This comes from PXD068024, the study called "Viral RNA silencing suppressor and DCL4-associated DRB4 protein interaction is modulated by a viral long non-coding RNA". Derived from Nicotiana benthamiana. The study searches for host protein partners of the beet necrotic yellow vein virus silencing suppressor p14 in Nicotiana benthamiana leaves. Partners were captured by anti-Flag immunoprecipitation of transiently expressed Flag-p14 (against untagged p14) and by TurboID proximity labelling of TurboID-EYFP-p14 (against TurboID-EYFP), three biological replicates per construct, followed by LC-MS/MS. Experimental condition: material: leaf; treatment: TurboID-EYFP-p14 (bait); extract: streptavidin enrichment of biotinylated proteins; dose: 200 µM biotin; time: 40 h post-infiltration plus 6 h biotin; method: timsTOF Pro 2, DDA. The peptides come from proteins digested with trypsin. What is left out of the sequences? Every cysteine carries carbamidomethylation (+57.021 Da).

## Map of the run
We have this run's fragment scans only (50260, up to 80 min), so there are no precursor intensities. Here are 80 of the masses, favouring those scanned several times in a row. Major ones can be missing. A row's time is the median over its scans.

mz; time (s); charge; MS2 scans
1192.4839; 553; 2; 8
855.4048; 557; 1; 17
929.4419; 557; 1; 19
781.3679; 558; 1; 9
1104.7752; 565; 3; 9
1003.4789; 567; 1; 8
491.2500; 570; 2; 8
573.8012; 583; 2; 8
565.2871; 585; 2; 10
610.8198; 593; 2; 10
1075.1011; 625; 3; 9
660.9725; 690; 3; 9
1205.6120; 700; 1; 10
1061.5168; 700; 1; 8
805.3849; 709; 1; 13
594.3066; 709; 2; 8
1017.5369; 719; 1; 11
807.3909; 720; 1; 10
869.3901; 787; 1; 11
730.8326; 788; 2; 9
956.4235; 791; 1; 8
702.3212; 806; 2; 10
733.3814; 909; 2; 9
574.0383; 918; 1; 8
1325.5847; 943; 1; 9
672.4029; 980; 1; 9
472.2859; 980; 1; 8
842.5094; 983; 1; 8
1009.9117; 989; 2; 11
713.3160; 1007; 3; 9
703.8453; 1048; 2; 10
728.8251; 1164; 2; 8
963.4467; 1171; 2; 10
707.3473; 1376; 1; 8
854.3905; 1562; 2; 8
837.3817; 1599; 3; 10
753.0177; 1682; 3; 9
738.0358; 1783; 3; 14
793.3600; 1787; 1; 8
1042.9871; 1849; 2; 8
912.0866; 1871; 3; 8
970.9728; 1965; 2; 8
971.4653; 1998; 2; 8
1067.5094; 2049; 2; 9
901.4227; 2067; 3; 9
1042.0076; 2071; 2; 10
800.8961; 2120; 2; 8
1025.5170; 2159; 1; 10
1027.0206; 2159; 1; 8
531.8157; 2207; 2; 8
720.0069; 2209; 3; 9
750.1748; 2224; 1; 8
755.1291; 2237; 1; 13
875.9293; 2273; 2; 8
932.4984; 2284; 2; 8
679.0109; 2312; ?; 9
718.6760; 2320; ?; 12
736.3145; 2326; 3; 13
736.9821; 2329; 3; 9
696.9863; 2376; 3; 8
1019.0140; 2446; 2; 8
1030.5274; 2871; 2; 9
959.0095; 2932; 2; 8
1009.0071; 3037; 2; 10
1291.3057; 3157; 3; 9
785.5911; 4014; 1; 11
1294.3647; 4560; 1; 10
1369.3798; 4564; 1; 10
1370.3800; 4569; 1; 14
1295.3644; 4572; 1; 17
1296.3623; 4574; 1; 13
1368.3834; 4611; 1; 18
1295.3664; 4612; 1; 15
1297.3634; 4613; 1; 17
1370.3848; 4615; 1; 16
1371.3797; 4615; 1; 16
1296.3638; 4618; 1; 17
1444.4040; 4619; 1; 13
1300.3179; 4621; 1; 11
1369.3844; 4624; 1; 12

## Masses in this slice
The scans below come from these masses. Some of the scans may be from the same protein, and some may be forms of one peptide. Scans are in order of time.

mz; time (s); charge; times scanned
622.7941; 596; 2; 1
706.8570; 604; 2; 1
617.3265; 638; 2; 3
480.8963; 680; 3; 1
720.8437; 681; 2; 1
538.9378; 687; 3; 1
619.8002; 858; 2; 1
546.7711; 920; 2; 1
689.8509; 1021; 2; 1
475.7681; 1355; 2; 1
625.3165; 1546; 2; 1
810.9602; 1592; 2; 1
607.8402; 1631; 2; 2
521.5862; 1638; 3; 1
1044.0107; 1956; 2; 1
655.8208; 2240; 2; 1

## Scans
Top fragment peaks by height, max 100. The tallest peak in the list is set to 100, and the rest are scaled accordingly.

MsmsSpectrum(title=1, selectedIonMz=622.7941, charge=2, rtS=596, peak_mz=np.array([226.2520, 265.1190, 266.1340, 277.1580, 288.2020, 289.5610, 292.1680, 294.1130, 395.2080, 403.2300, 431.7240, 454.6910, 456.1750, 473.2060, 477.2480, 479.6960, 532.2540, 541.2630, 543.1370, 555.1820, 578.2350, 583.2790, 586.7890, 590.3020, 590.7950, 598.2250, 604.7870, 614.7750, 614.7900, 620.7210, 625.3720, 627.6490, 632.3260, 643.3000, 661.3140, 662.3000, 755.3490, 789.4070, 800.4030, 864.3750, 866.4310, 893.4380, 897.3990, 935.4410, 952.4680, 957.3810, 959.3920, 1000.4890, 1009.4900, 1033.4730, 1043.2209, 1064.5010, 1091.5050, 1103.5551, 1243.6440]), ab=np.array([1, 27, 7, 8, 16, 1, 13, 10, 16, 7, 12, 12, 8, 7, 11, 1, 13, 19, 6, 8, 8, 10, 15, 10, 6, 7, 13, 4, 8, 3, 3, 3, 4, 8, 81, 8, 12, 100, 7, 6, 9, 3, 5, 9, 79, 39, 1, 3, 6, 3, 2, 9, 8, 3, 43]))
What it could be: {"YEYKEEDLR": 0.99}
From: Probable glutathione S-transferase (Q03666, Nicotiana tabacum)
Assignments: 265.1190 a2 | 288.2020 y2 | 395.2080 y6^2+ | 403.2300 y3 | 456.1750 b3 | 532.2540 y8-H2O^2+ | 541.2630 y8^2+ | 643.3000 y5-H2O | 661.3140 y5 | 789.4070 y6 | 935.4410 y7-NH3 | 952.4680 y7 | 957.3810 b7

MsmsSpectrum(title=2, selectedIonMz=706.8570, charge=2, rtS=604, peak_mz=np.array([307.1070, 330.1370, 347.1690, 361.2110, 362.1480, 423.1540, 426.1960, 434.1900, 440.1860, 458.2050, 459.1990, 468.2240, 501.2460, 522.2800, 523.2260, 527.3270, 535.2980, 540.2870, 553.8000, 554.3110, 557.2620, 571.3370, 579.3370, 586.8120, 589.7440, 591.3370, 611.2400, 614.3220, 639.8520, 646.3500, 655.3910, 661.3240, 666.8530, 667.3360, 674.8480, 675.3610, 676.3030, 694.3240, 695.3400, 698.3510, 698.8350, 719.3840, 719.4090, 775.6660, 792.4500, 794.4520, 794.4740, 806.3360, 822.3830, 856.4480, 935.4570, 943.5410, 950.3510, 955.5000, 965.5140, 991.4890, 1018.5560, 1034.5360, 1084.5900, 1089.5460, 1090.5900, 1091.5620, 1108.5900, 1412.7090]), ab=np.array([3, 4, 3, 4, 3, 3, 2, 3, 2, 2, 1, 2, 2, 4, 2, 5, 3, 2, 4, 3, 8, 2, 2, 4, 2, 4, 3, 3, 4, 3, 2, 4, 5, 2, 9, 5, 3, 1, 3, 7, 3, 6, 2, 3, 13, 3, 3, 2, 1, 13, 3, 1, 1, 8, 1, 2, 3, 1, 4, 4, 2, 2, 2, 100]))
What it could be: {"GNASQVHQLVGM[Oxidation]R": 0.99}
From: DNA-directed RNA polymerase subunit beta'' (rpoC2, Q3C1G9, Nicotiana sylvestris)
Assignments: 330.1370 b4 | 362.1480 y3-NH3 | 440.1860 b5-H2O | 458.2050 b5 | 527.3270 y5-CH4SO | 557.2620 b6 | 591.3370 y5 | 655.3910 y6-CH4SO | 676.3030 b7-H2O | 694.3240 b7 | 698.3510 p-NH3^2+ | 719.3840 y6 | 792.4500 y7-CH4SO | 822.3830 b8 | 856.4480 y7 | 935.4570 b9 | 955.5000 y8 | 1034.5360 b10 | 1091.5620 b11 | 1412.7090 p

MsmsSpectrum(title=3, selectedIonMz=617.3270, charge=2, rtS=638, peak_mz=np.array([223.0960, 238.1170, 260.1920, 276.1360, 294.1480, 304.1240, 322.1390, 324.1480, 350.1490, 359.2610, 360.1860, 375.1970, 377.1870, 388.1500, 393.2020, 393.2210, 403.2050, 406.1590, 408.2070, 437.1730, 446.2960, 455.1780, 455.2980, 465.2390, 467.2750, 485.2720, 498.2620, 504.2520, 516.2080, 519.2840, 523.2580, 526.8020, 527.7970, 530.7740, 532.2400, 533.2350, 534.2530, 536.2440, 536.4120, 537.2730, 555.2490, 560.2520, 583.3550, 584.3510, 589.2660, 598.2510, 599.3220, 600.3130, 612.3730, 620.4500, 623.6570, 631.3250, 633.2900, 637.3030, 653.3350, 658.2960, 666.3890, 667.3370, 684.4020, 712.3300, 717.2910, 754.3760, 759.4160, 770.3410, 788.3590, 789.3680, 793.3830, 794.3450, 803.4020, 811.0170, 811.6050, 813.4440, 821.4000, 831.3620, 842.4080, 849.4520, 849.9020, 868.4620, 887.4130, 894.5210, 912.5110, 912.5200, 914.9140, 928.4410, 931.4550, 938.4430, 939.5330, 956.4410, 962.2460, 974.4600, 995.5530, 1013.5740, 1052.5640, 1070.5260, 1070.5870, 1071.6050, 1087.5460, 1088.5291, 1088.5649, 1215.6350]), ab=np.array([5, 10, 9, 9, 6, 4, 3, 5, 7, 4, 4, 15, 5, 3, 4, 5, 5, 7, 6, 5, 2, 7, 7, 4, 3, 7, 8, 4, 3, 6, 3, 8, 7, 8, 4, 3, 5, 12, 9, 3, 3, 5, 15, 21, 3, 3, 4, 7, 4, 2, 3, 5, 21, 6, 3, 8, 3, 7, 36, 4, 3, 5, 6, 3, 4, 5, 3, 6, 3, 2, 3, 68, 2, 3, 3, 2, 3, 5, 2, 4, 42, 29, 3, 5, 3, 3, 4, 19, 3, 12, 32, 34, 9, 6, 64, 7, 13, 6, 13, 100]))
What it could be: {"YGTVETHSVIK": 0.99}
From: DNA-directed RNA polymerase subunit beta'' (rpoC2, Q3C1G9, Nicotiana sylvestris)
Assignments: 260.1920 y2 | 294.1480 a3 | 304.1240 b3-H2O | 322.1390 b3 | 359.2610 y3 | 403.2050 b4-H2O | 446.2960 y4 | 532.2400 b5-H2O | 583.3550 y5 | 633.2900 b6-H2O | 666.3890 y6-H2O | 684.4020 y6 | 770.3410 b7-H2O | 788.3590 b7 | 813.4440 y7 | 894.5210 y8-H2O | 912.5110 y8 | 956.4410 b9-H2O | 974.4600 b9 | 995.5530 y9-H2O | 1013.5740 y9 | 1052.5640 y10-H2O | 1070.5870 y10 | 1087.5460 b10

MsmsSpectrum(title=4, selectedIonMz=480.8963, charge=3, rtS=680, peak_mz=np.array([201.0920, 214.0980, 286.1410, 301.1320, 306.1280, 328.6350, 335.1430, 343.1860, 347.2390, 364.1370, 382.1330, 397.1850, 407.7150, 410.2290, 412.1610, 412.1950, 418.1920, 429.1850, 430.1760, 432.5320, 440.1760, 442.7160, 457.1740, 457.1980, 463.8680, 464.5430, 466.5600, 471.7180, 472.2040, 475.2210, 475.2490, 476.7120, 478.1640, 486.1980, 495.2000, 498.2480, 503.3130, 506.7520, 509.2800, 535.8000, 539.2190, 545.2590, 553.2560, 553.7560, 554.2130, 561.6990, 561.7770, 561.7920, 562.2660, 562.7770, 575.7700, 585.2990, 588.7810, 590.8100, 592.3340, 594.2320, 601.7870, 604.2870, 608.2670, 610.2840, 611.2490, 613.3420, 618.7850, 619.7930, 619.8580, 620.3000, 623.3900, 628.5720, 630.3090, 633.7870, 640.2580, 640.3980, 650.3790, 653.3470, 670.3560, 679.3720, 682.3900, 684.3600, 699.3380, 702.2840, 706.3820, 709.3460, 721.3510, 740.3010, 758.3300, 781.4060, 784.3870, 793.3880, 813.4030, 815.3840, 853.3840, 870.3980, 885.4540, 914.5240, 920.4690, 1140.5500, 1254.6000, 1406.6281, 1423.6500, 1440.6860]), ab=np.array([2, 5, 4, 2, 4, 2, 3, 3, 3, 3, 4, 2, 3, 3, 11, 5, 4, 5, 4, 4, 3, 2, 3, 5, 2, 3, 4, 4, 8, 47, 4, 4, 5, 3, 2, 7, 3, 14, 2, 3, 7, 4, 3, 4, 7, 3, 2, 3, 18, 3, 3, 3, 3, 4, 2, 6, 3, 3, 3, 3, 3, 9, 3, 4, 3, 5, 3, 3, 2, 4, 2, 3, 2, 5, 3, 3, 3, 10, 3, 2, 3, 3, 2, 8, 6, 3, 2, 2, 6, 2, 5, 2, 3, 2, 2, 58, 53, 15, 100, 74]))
What it could be: {"WNQQAELVHCR": 0.99}
From: Chlorophyll a-b binding protein, chloroplastic (LOC104223932, A0A1U7W986, Nicotiana sylvestris)
Assignments: 286.1410 y4^2+ | 301.1320 b2 | 335.1430 y2 | 412.1610 b3-NH3 | 429.1850 b3 | 442.7160 y7^2+ | 472.2040 y3 | 475.2210 p-NH3^3+ | 498.2480 y8-NH3^2+ | 506.7520 y8^2+ | 545.2590 b9-NH3^2+ | 561.7770 y9-H2O^2+ | 562.2660 y9-NH3^2+ | 610.2840 b5-H2O | 611.2490 b5-NH3 | 633.7870 b10^2+ | 684.3600 y5 | 740.3010 b6-NH3 | 813.4030 y6 | 853.3840 b7-NH3 | 870.3980 b7 | 1140.5500 y9 | 1254.6000 y10

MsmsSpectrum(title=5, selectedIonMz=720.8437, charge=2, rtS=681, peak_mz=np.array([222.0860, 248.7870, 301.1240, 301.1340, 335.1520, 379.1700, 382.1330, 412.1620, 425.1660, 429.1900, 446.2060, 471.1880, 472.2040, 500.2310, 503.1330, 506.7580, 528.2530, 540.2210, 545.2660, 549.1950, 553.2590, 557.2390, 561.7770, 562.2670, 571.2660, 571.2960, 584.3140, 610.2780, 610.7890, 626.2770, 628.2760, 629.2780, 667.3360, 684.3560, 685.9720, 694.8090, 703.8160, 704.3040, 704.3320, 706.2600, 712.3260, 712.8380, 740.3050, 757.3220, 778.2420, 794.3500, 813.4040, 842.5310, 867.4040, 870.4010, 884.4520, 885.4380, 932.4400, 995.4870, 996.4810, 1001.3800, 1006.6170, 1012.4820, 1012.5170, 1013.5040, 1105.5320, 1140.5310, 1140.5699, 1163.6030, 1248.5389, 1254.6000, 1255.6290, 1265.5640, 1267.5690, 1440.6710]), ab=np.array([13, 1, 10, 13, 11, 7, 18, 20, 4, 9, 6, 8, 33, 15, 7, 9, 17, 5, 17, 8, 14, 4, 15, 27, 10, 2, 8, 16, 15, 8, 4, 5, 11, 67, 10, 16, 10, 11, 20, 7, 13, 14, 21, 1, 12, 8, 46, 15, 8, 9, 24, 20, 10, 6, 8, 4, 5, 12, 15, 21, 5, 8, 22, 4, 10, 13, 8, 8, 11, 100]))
The same neutral mass as scan 4, at another charge and at about the same time. Shared peaks include that scan's b7, y2, y3, y5, y6, y8^2+, y9 and y10.
What it could be: {"WNQQAELVHCR": 0.99}
From: Chlorophyll a-b binding protein, chloroplastic (LOC104223932, A0A1U7W986, Nicotiana sylvestris)
Assignments: 301.1340 b2 | 335.1520 y2 | 412.1620 b3-NH3 | 429.1900 b3 | 472.2040 y3 | 506.7580 y8^2+ | 540.2210 b4-NH3 | 545.2660 b9-NH3^2+ | 557.2390 b4 | 561.7770 y9-H2O^2+ | 562.2670 y9-NH3^2+ | 571.2660 y4 | 610.2780 b5-H2O | 628.2760 b5 | 667.3360 y5-NH3 | 684.3560 y5 | 712.3260 p-NH3^2+ | 740.3050 b6-NH3 | 757.3220 b6 | 813.4040 y6 | 867.4040 y7-NH3 | 870.4010 b7 | 884.4520 y7 | 995.4870 y8-NH3 | 1012.4820 y8 | 1140.5699 y9 | 1248.5389 b10-H2O | 1254.6000 y10 | 1440.6710 p

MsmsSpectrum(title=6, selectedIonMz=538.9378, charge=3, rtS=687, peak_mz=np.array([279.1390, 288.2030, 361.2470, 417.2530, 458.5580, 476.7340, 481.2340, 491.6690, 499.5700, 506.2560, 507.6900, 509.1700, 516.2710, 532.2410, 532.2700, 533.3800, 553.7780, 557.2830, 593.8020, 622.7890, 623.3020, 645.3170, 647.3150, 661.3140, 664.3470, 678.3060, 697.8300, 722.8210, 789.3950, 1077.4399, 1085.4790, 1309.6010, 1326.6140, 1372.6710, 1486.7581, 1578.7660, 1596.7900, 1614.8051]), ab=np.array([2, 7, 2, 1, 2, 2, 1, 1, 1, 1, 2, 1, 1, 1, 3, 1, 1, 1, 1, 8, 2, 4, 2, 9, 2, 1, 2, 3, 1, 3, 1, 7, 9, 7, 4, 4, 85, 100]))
Relative to scan 1, the neutral mass is about 370.22 Da heavier. Recurring here: scan 1's y2, y5 and y6.
What it could be: {"EIKYEYKEEDLR": 0.99}
From: Probable glutathione S-transferase (Q03666, Nicotiana tabacum)
Assignments: 288.2030 y2 | 476.7340 y7^2+ | 532.2700 y4 | 622.7890 y9^2+ | 645.3170 b5-H2O | 661.3140 y5 | 789.3950 y6 | 1309.6010 b10-H2O | 1372.6710 y10

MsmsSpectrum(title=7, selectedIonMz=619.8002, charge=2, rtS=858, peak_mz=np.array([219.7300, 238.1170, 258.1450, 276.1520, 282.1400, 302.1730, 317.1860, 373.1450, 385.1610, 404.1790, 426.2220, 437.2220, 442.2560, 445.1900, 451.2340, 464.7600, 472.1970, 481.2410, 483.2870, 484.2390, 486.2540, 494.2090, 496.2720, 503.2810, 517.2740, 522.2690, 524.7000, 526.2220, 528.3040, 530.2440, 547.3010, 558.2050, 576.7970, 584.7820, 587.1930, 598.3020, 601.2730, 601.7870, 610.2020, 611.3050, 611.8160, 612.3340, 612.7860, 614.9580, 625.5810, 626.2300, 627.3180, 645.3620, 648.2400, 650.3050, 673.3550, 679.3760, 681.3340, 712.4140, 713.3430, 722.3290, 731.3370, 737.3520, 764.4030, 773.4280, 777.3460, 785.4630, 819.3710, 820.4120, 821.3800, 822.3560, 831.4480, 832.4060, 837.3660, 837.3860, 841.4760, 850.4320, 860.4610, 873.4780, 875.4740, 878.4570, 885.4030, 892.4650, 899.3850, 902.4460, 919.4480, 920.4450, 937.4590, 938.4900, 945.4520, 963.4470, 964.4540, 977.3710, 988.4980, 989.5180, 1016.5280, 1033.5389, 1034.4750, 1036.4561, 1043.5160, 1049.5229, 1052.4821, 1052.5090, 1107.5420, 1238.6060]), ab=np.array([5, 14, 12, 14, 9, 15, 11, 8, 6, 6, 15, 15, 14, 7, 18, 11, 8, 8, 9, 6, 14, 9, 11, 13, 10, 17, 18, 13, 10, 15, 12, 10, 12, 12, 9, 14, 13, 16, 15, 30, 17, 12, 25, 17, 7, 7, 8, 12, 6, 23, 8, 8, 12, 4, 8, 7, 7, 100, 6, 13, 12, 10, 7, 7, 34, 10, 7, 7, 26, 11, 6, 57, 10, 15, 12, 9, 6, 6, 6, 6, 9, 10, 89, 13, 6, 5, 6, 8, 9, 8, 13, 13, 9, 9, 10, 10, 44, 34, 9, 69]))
What it could be: {"SVDSISM[Oxidation]NLEK": 0.99}
From: DNA-directed RNA polymerase subunit beta'' (rpoC2, Q3C1G9, Nicotiana sylvestris)
Assignments: 258.1450 y2-H2O | 276.1520 y2 | 484.2390 b5-H2O | 486.2540 y4-NH3 | 503.2810 y4 | 650.3050 y5 | 737.3520 y6 | 832.4060 y7-H2O | 850.4320 y7 | 919.4480 y8-H2O | 920.4450 y8-NH3 | 937.4590 y8 | 945.4520 b9-H2O | 963.4470 b9 | 1034.4750 y9-H2O | 1052.4821 y9

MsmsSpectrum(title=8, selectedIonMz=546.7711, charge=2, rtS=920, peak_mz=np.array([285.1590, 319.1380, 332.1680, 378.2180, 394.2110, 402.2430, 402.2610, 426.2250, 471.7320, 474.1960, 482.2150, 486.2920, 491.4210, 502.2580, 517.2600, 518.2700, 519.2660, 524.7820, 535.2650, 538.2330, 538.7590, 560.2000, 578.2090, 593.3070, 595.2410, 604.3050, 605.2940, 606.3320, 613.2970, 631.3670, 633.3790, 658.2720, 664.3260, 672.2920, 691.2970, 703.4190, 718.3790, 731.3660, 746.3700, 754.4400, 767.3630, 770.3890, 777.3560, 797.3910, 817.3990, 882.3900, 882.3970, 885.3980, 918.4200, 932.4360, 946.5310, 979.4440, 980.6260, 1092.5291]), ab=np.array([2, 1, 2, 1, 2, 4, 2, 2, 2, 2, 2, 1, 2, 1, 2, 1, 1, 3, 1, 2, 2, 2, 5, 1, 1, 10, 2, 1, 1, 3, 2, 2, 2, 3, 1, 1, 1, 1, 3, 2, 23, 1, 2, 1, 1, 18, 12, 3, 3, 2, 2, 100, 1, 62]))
What it could be: {"IPDYSDLNR": 0.99}
From: DNA-directed RNA polymerase subunit beta'' (rpoC2, Q3C1G9, Nicotiana sylvestris)
Assignments: 402.2430 y3 | 578.2090 internal PDYSD | 604.3050 y5 | 691.2970 b6 | 767.3630 y6 | 882.3970 y7 | 918.4200 b8 | 979.4440 y8 | 1092.5291 p

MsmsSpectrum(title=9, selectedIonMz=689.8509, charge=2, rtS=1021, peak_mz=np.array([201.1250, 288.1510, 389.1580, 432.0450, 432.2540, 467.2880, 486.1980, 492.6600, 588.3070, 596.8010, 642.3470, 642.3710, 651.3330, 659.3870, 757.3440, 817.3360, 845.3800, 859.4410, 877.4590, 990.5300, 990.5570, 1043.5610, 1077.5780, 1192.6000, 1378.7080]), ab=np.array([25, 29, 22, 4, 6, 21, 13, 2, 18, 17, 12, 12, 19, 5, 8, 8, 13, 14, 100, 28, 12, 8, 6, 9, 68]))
Compared with scan 7, this peptide measures about 140.10 Da heavier. Moved by the same mass: scan 7's y6 to 877.4590 (y7 here), y7 to 990.5300 (y8 here), y8 to 1077.5780 (y9 here), y9 to 1192.6000 (y10 here).
What it could be: {"SVDSISMNLEKR": 0.99}
From: DNA-directed RNA polymerase subunit beta'' (rpoC2, Q3C1G9, Nicotiana sylvestris)
Assignments: 201.1250 internal SI | 432.2540 y3 | 596.8010 y10^2+ | 642.3470 y5-NH3 | 659.3870 y5 | 817.3360 b8-NH3 | 859.4410 y7-H2O | 877.4590 y7 | 990.5300 y8 | 1077.5780 y9 | 1192.6000 y10 | 1378.7080 p

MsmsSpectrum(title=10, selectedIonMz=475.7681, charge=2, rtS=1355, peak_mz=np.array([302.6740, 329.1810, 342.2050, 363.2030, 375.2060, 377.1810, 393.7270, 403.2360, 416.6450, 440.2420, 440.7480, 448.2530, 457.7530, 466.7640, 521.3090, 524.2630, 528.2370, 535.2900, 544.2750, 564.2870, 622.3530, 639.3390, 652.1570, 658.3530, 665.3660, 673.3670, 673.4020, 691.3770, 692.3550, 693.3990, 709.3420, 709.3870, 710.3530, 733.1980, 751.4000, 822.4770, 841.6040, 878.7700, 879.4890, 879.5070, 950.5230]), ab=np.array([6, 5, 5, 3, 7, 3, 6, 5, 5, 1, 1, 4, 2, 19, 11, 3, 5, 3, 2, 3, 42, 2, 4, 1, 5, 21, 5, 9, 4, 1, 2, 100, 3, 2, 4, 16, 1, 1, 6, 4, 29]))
What it could be: {"AGISTLNFK": 0.99}
From: DNA-directed RNA polymerase subunit beta'' (rpoC2, Q3C1G9, Nicotiana sylvestris)
Assignments: 302.6740 y5-H2O^2+ | 329.1810 b4 | 440.2420 y8^2+ | 466.7640 p-H2O^2+ | 521.3090 y4 | 622.3530 y5 | 639.3390 b7-H2O | 691.3770 y6-H2O | 692.3550 y6-NH3 | 709.3870 y6 | 822.4770 y7 | 879.4890 y8 | 950.5230 p

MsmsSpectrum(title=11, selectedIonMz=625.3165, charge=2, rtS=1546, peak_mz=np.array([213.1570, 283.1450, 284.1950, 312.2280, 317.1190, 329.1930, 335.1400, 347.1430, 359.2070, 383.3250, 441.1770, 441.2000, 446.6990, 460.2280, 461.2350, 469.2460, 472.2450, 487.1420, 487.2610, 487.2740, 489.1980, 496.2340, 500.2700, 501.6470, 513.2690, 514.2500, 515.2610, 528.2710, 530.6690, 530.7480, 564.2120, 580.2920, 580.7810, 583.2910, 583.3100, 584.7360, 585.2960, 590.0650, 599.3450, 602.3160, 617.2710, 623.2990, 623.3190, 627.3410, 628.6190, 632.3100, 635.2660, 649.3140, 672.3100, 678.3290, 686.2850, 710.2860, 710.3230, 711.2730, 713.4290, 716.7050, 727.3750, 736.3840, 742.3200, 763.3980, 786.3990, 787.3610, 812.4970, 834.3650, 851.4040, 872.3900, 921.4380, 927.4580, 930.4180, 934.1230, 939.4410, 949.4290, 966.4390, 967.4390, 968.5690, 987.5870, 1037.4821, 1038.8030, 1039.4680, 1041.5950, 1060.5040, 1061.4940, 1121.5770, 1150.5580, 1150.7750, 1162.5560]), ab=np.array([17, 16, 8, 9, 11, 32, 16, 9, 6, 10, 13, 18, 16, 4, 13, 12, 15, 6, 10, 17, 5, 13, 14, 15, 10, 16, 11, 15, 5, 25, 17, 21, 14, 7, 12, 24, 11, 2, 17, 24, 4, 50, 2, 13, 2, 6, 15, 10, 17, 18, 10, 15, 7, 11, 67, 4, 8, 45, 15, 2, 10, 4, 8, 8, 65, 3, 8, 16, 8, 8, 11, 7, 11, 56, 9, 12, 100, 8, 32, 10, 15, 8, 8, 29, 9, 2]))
What it could be: {"VLADDIYMGPR": 0.99}
From: DNA-directed RNA polymerase subunit beta'' (rpoC2, Q3C1G9, Nicotiana sylvestris)
Assignments: 213.1570 b2 | 284.1950 b3 | 329.1930 y3 | 460.2280 y4 | 496.2340 b5-H2O | 514.2500 b5 | 623.2990 y5 | 627.3410 b6 | 736.3840 y6 | 834.3650 y7-NH3 | 851.4040 y7 | 921.4380 b8 | 966.4390 y8 | 1037.4821 y9 | 1150.5580 y10

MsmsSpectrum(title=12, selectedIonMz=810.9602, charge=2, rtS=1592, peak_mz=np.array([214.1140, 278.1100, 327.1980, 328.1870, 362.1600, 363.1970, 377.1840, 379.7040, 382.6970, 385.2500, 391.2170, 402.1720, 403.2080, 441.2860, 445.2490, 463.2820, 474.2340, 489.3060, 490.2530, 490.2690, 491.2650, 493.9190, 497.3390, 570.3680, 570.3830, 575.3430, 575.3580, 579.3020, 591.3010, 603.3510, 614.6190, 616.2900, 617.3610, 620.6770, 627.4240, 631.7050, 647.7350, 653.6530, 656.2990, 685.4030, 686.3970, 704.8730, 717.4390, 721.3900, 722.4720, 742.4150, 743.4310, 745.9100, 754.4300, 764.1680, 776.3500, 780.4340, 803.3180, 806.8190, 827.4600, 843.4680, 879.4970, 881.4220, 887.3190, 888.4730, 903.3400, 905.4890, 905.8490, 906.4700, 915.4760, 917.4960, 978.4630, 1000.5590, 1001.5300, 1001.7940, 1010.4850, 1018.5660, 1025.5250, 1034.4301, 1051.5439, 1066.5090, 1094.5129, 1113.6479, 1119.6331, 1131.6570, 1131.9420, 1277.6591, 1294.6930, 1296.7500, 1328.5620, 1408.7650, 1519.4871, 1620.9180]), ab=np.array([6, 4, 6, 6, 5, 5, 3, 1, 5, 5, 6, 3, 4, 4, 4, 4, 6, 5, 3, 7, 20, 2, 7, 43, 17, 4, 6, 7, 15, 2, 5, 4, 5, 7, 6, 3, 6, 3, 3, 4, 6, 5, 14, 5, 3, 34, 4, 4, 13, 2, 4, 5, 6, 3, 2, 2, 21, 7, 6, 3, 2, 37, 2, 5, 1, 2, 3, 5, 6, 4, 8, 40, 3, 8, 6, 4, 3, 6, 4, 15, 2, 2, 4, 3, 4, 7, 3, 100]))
What it could be: {"IVNYILYGN[Deamidated]GKPIR": 0.99}
From: DNA-directed RNA polymerase subunit beta'' (rpoC2, Q3C1G9, Nicotiana sylvestris)
Assignments: 327.1980 b3 | 363.1970 y7-NH3^2+ | 377.1840 internal VNY | 385.2500 y3 | 490.2690 b4 | 570.3680 y5 | 575.3580 a5 | 603.3510 b5 | 685.4030 y6 | 704.8730 y12^2+ | 742.4150 y7 | 745.9100 y13-NH3^2+ | 754.4300 y13^2+ | 879.4970 b7 | 888.4730 y8-NH3 | 905.4890 y8 | 1001.5300 y9-NH3 | 1018.5660 y9 | 1051.5439 b9 | 1131.6570 y10 | 1294.6930 y11 | 1408.7650 y12 | 1620.9180 p

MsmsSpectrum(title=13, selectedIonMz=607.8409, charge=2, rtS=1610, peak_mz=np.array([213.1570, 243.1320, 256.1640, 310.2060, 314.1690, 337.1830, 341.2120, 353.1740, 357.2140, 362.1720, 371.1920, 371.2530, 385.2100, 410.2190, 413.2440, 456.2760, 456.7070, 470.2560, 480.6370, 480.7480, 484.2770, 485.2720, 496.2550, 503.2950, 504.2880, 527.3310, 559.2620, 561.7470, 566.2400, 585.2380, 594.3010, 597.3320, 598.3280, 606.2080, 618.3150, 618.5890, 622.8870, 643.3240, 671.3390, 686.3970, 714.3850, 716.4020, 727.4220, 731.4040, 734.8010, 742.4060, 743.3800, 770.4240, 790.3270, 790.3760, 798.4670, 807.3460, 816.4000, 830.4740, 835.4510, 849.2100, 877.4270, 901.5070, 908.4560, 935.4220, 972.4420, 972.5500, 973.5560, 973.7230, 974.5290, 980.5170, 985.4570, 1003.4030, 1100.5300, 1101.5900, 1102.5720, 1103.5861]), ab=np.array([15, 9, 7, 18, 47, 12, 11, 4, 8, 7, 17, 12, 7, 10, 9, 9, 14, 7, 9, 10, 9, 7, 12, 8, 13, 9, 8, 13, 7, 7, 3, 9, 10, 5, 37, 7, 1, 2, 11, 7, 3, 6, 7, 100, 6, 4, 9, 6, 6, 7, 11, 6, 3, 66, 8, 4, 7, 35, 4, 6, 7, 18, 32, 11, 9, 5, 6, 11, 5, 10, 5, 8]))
What it could be: {"IEAAVLDTLNR": 0.99}
From: 3-isopropylmalate dehydrogenase (LOC107784121, A0A1S3Z8Z5, Nicotiana tabacum)
Assignments: 243.1320 b2 | 314.1690 b3 | 357.2140 a4 | 371.1920 internal EAAV | 385.2100 b4 | 484.2770 b5 | 503.2950 y4 | 618.3150 y5 | 714.3850 y6-NH3 | 731.4040 y6 | 830.4740 y7 | 901.5070 y8 | 972.5500 y9 | 1101.5900 y10

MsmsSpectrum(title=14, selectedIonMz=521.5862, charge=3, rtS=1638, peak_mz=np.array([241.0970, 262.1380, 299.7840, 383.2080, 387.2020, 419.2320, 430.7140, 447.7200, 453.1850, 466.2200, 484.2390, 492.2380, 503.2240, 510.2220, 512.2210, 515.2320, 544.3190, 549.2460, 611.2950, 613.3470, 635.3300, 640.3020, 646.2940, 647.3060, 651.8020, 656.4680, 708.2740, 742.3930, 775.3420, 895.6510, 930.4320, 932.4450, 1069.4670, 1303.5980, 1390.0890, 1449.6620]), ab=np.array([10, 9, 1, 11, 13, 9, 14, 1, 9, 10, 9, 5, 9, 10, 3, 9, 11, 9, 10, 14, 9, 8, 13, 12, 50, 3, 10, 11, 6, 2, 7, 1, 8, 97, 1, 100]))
What it could be: {"IFSGDIHFPGETDK": 0.99}
From: DNA-directed RNA polymerase subunit beta'' (rpoC2, Q3C1G9, Nicotiana sylvestris)
Assignments: 262.1380 y2 | 387.2020 b4-H2O | 492.2380 y4 | 549.2460 y5 | 646.2940 y6 | 651.8020 y12^2+ | 930.4320 y8 | 1449.6620 y13

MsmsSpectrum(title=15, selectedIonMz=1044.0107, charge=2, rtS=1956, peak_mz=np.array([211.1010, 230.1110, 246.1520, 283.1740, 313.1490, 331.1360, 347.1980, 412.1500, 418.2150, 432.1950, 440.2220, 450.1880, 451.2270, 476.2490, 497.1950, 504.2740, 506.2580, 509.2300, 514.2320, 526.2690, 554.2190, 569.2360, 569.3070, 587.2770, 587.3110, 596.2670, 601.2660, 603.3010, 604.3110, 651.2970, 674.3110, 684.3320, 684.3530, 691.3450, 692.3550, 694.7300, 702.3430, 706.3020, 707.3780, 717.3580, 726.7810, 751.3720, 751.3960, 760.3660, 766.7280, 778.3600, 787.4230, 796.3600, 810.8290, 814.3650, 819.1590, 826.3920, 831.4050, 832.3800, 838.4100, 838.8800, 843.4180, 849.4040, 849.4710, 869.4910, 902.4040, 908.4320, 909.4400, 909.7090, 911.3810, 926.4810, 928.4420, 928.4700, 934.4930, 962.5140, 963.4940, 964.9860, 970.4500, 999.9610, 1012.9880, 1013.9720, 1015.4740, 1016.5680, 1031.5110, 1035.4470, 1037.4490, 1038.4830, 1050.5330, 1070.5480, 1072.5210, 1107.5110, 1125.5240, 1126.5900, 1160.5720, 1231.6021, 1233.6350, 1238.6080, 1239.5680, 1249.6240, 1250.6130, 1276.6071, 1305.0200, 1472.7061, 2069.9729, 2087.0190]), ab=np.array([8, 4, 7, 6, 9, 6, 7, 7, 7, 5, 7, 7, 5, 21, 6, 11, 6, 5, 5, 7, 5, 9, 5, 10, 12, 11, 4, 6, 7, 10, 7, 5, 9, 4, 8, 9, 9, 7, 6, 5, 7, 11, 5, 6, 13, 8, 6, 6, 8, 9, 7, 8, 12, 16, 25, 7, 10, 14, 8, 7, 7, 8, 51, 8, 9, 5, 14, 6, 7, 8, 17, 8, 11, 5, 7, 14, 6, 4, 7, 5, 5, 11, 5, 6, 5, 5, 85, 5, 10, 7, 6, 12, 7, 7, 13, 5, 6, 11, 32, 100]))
What it could be: {"ASLNTQSFISEASFQETAR": 0.99}
From: DNA-directed RNA polymerase subunit beta'' (rpoC2, Q3C1G9, Nicotiana sylvestris)
Assignments: 246.1520 y2 | 347.1980 y3 | 476.2490 y4 | 587.2770 y5-NH3 | 604.3110 y5 | 684.3320 b7-H2O | 702.3430 b7 | 751.3720 y6 | 831.4050 b8-H2O | 832.3800 b8-NH3 | 838.4100 y7 | 849.4040 b8 | 908.4320 y16^2+ | 909.4400 y8 | 964.9860 y17^2+ | 999.9610 y18-NH3^2+ | 1031.5110 b10-H2O | 1038.4830 y9 | 1107.5110 y10-H2O | 1125.5240 y10 | 1160.5720 b11-H2O | 1231.6021 b12-H2O | 1238.6080 y11 | 1249.6240 b12 | 1472.7061 y13 | 2087.0190 p

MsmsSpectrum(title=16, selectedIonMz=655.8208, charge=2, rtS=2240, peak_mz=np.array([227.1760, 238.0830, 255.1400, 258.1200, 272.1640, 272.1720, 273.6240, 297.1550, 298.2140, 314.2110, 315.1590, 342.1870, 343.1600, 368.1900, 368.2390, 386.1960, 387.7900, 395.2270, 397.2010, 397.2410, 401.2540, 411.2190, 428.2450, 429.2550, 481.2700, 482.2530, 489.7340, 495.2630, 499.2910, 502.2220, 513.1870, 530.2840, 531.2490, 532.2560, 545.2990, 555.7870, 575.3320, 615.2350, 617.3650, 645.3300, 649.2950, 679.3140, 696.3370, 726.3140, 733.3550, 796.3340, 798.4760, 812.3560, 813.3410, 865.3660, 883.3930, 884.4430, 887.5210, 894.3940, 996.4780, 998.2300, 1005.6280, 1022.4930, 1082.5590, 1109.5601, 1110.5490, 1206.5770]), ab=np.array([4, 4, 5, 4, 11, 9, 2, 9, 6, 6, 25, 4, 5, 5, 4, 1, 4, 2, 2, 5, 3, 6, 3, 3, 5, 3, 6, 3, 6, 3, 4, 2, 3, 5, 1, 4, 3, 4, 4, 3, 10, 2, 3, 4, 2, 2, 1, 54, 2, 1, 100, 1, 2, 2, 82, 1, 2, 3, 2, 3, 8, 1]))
What it could be: {"NSILAYFDDPR": 0.99}
From: DNA-directed RNA polymerase subunit beta'' (rpoC2, Q3C1G9, Nicotiana sylvestris)
Assignments: 227.1760 internal IL | 272.1720 y2 | 297.1550 b3-H2O | 298.2140 internal ILA | 411.2190 b4-NH3 | 428.2450 b4 | 481.2700 b5-H2O | 482.2530 b5-NH3 | 489.7340 y8-H2O^2+ | 495.2630 internal LAYF | 499.2910 b5 | 502.2220 y4 | 645.3300 b6-NH3 | 649.2950 y5 | 812.3560 y6 | 883.3930 y7 | 996.4780 y8 | 1109.5601 y9

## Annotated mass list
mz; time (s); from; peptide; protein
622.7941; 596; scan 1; YEYKEEDLR; Probable glutathione S-transferase (Q03666)
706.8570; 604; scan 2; GNASQVHQLVGM[Oxidation]R; rpoC2
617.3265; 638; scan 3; YGTVETHSVIK; rpoC2
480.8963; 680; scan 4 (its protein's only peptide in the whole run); WNQQAELVHCR; Chlorophyll a-b binding protein, chloroplastic (A0A1U7W986) (rests on one peptide)
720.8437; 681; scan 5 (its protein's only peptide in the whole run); WNQQAELVHCR; Chlorophyll a-b binding protein, chloroplastic (A0A1U7W986) (rests on one peptide)
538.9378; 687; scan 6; EIKYEYKEEDLR; Probable glutathione S-transferase (Q03666)
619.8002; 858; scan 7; SVDSISM[Oxidation]NLEK; rpoC2
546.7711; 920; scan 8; IPDYSDLNR; rpoC2
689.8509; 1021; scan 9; SVDSISMNLEKR; rpoC2
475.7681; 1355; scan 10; AGISTLNFK; rpoC2
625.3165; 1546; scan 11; VLADDIYMGPR; rpoC2
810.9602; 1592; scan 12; IVNYILYGN[Deamidated]GKPIR; rpoC2
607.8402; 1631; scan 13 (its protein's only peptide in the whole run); IEAAVLDTLNR; 3-isopropylmalate dehydrogenase (A0A1S3Z8Z5) (rests on one peptide)
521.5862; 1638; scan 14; IFSGDIHFPGETDK; rpoC2
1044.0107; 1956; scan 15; ASLNTQSFISEASFQETAR; rpoC2
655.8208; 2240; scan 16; NSILAYFDDPR; rpoC2

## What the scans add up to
- Scans 1 and 6: 2 peptides of Probable glutathione S-transferase (Q03666, Nicotiana tabacum). These scans cover residues 28-39 of its 221 residues.
- Scans 2, 3, 7, 8, 9, 10, 11, 12, 14, 15 and 16: 11 peptides of DNA-directed RNA polymerase subunit beta'' (rpoC2, Q3C1G9, Nicotiana sylvestris). These scans cover residues 142-154, 252-262, 429-437, 541-549, 612-622, 633-643, 722-735, 812-825, 1161-1172 and 1281-1299 of its 1392 residues.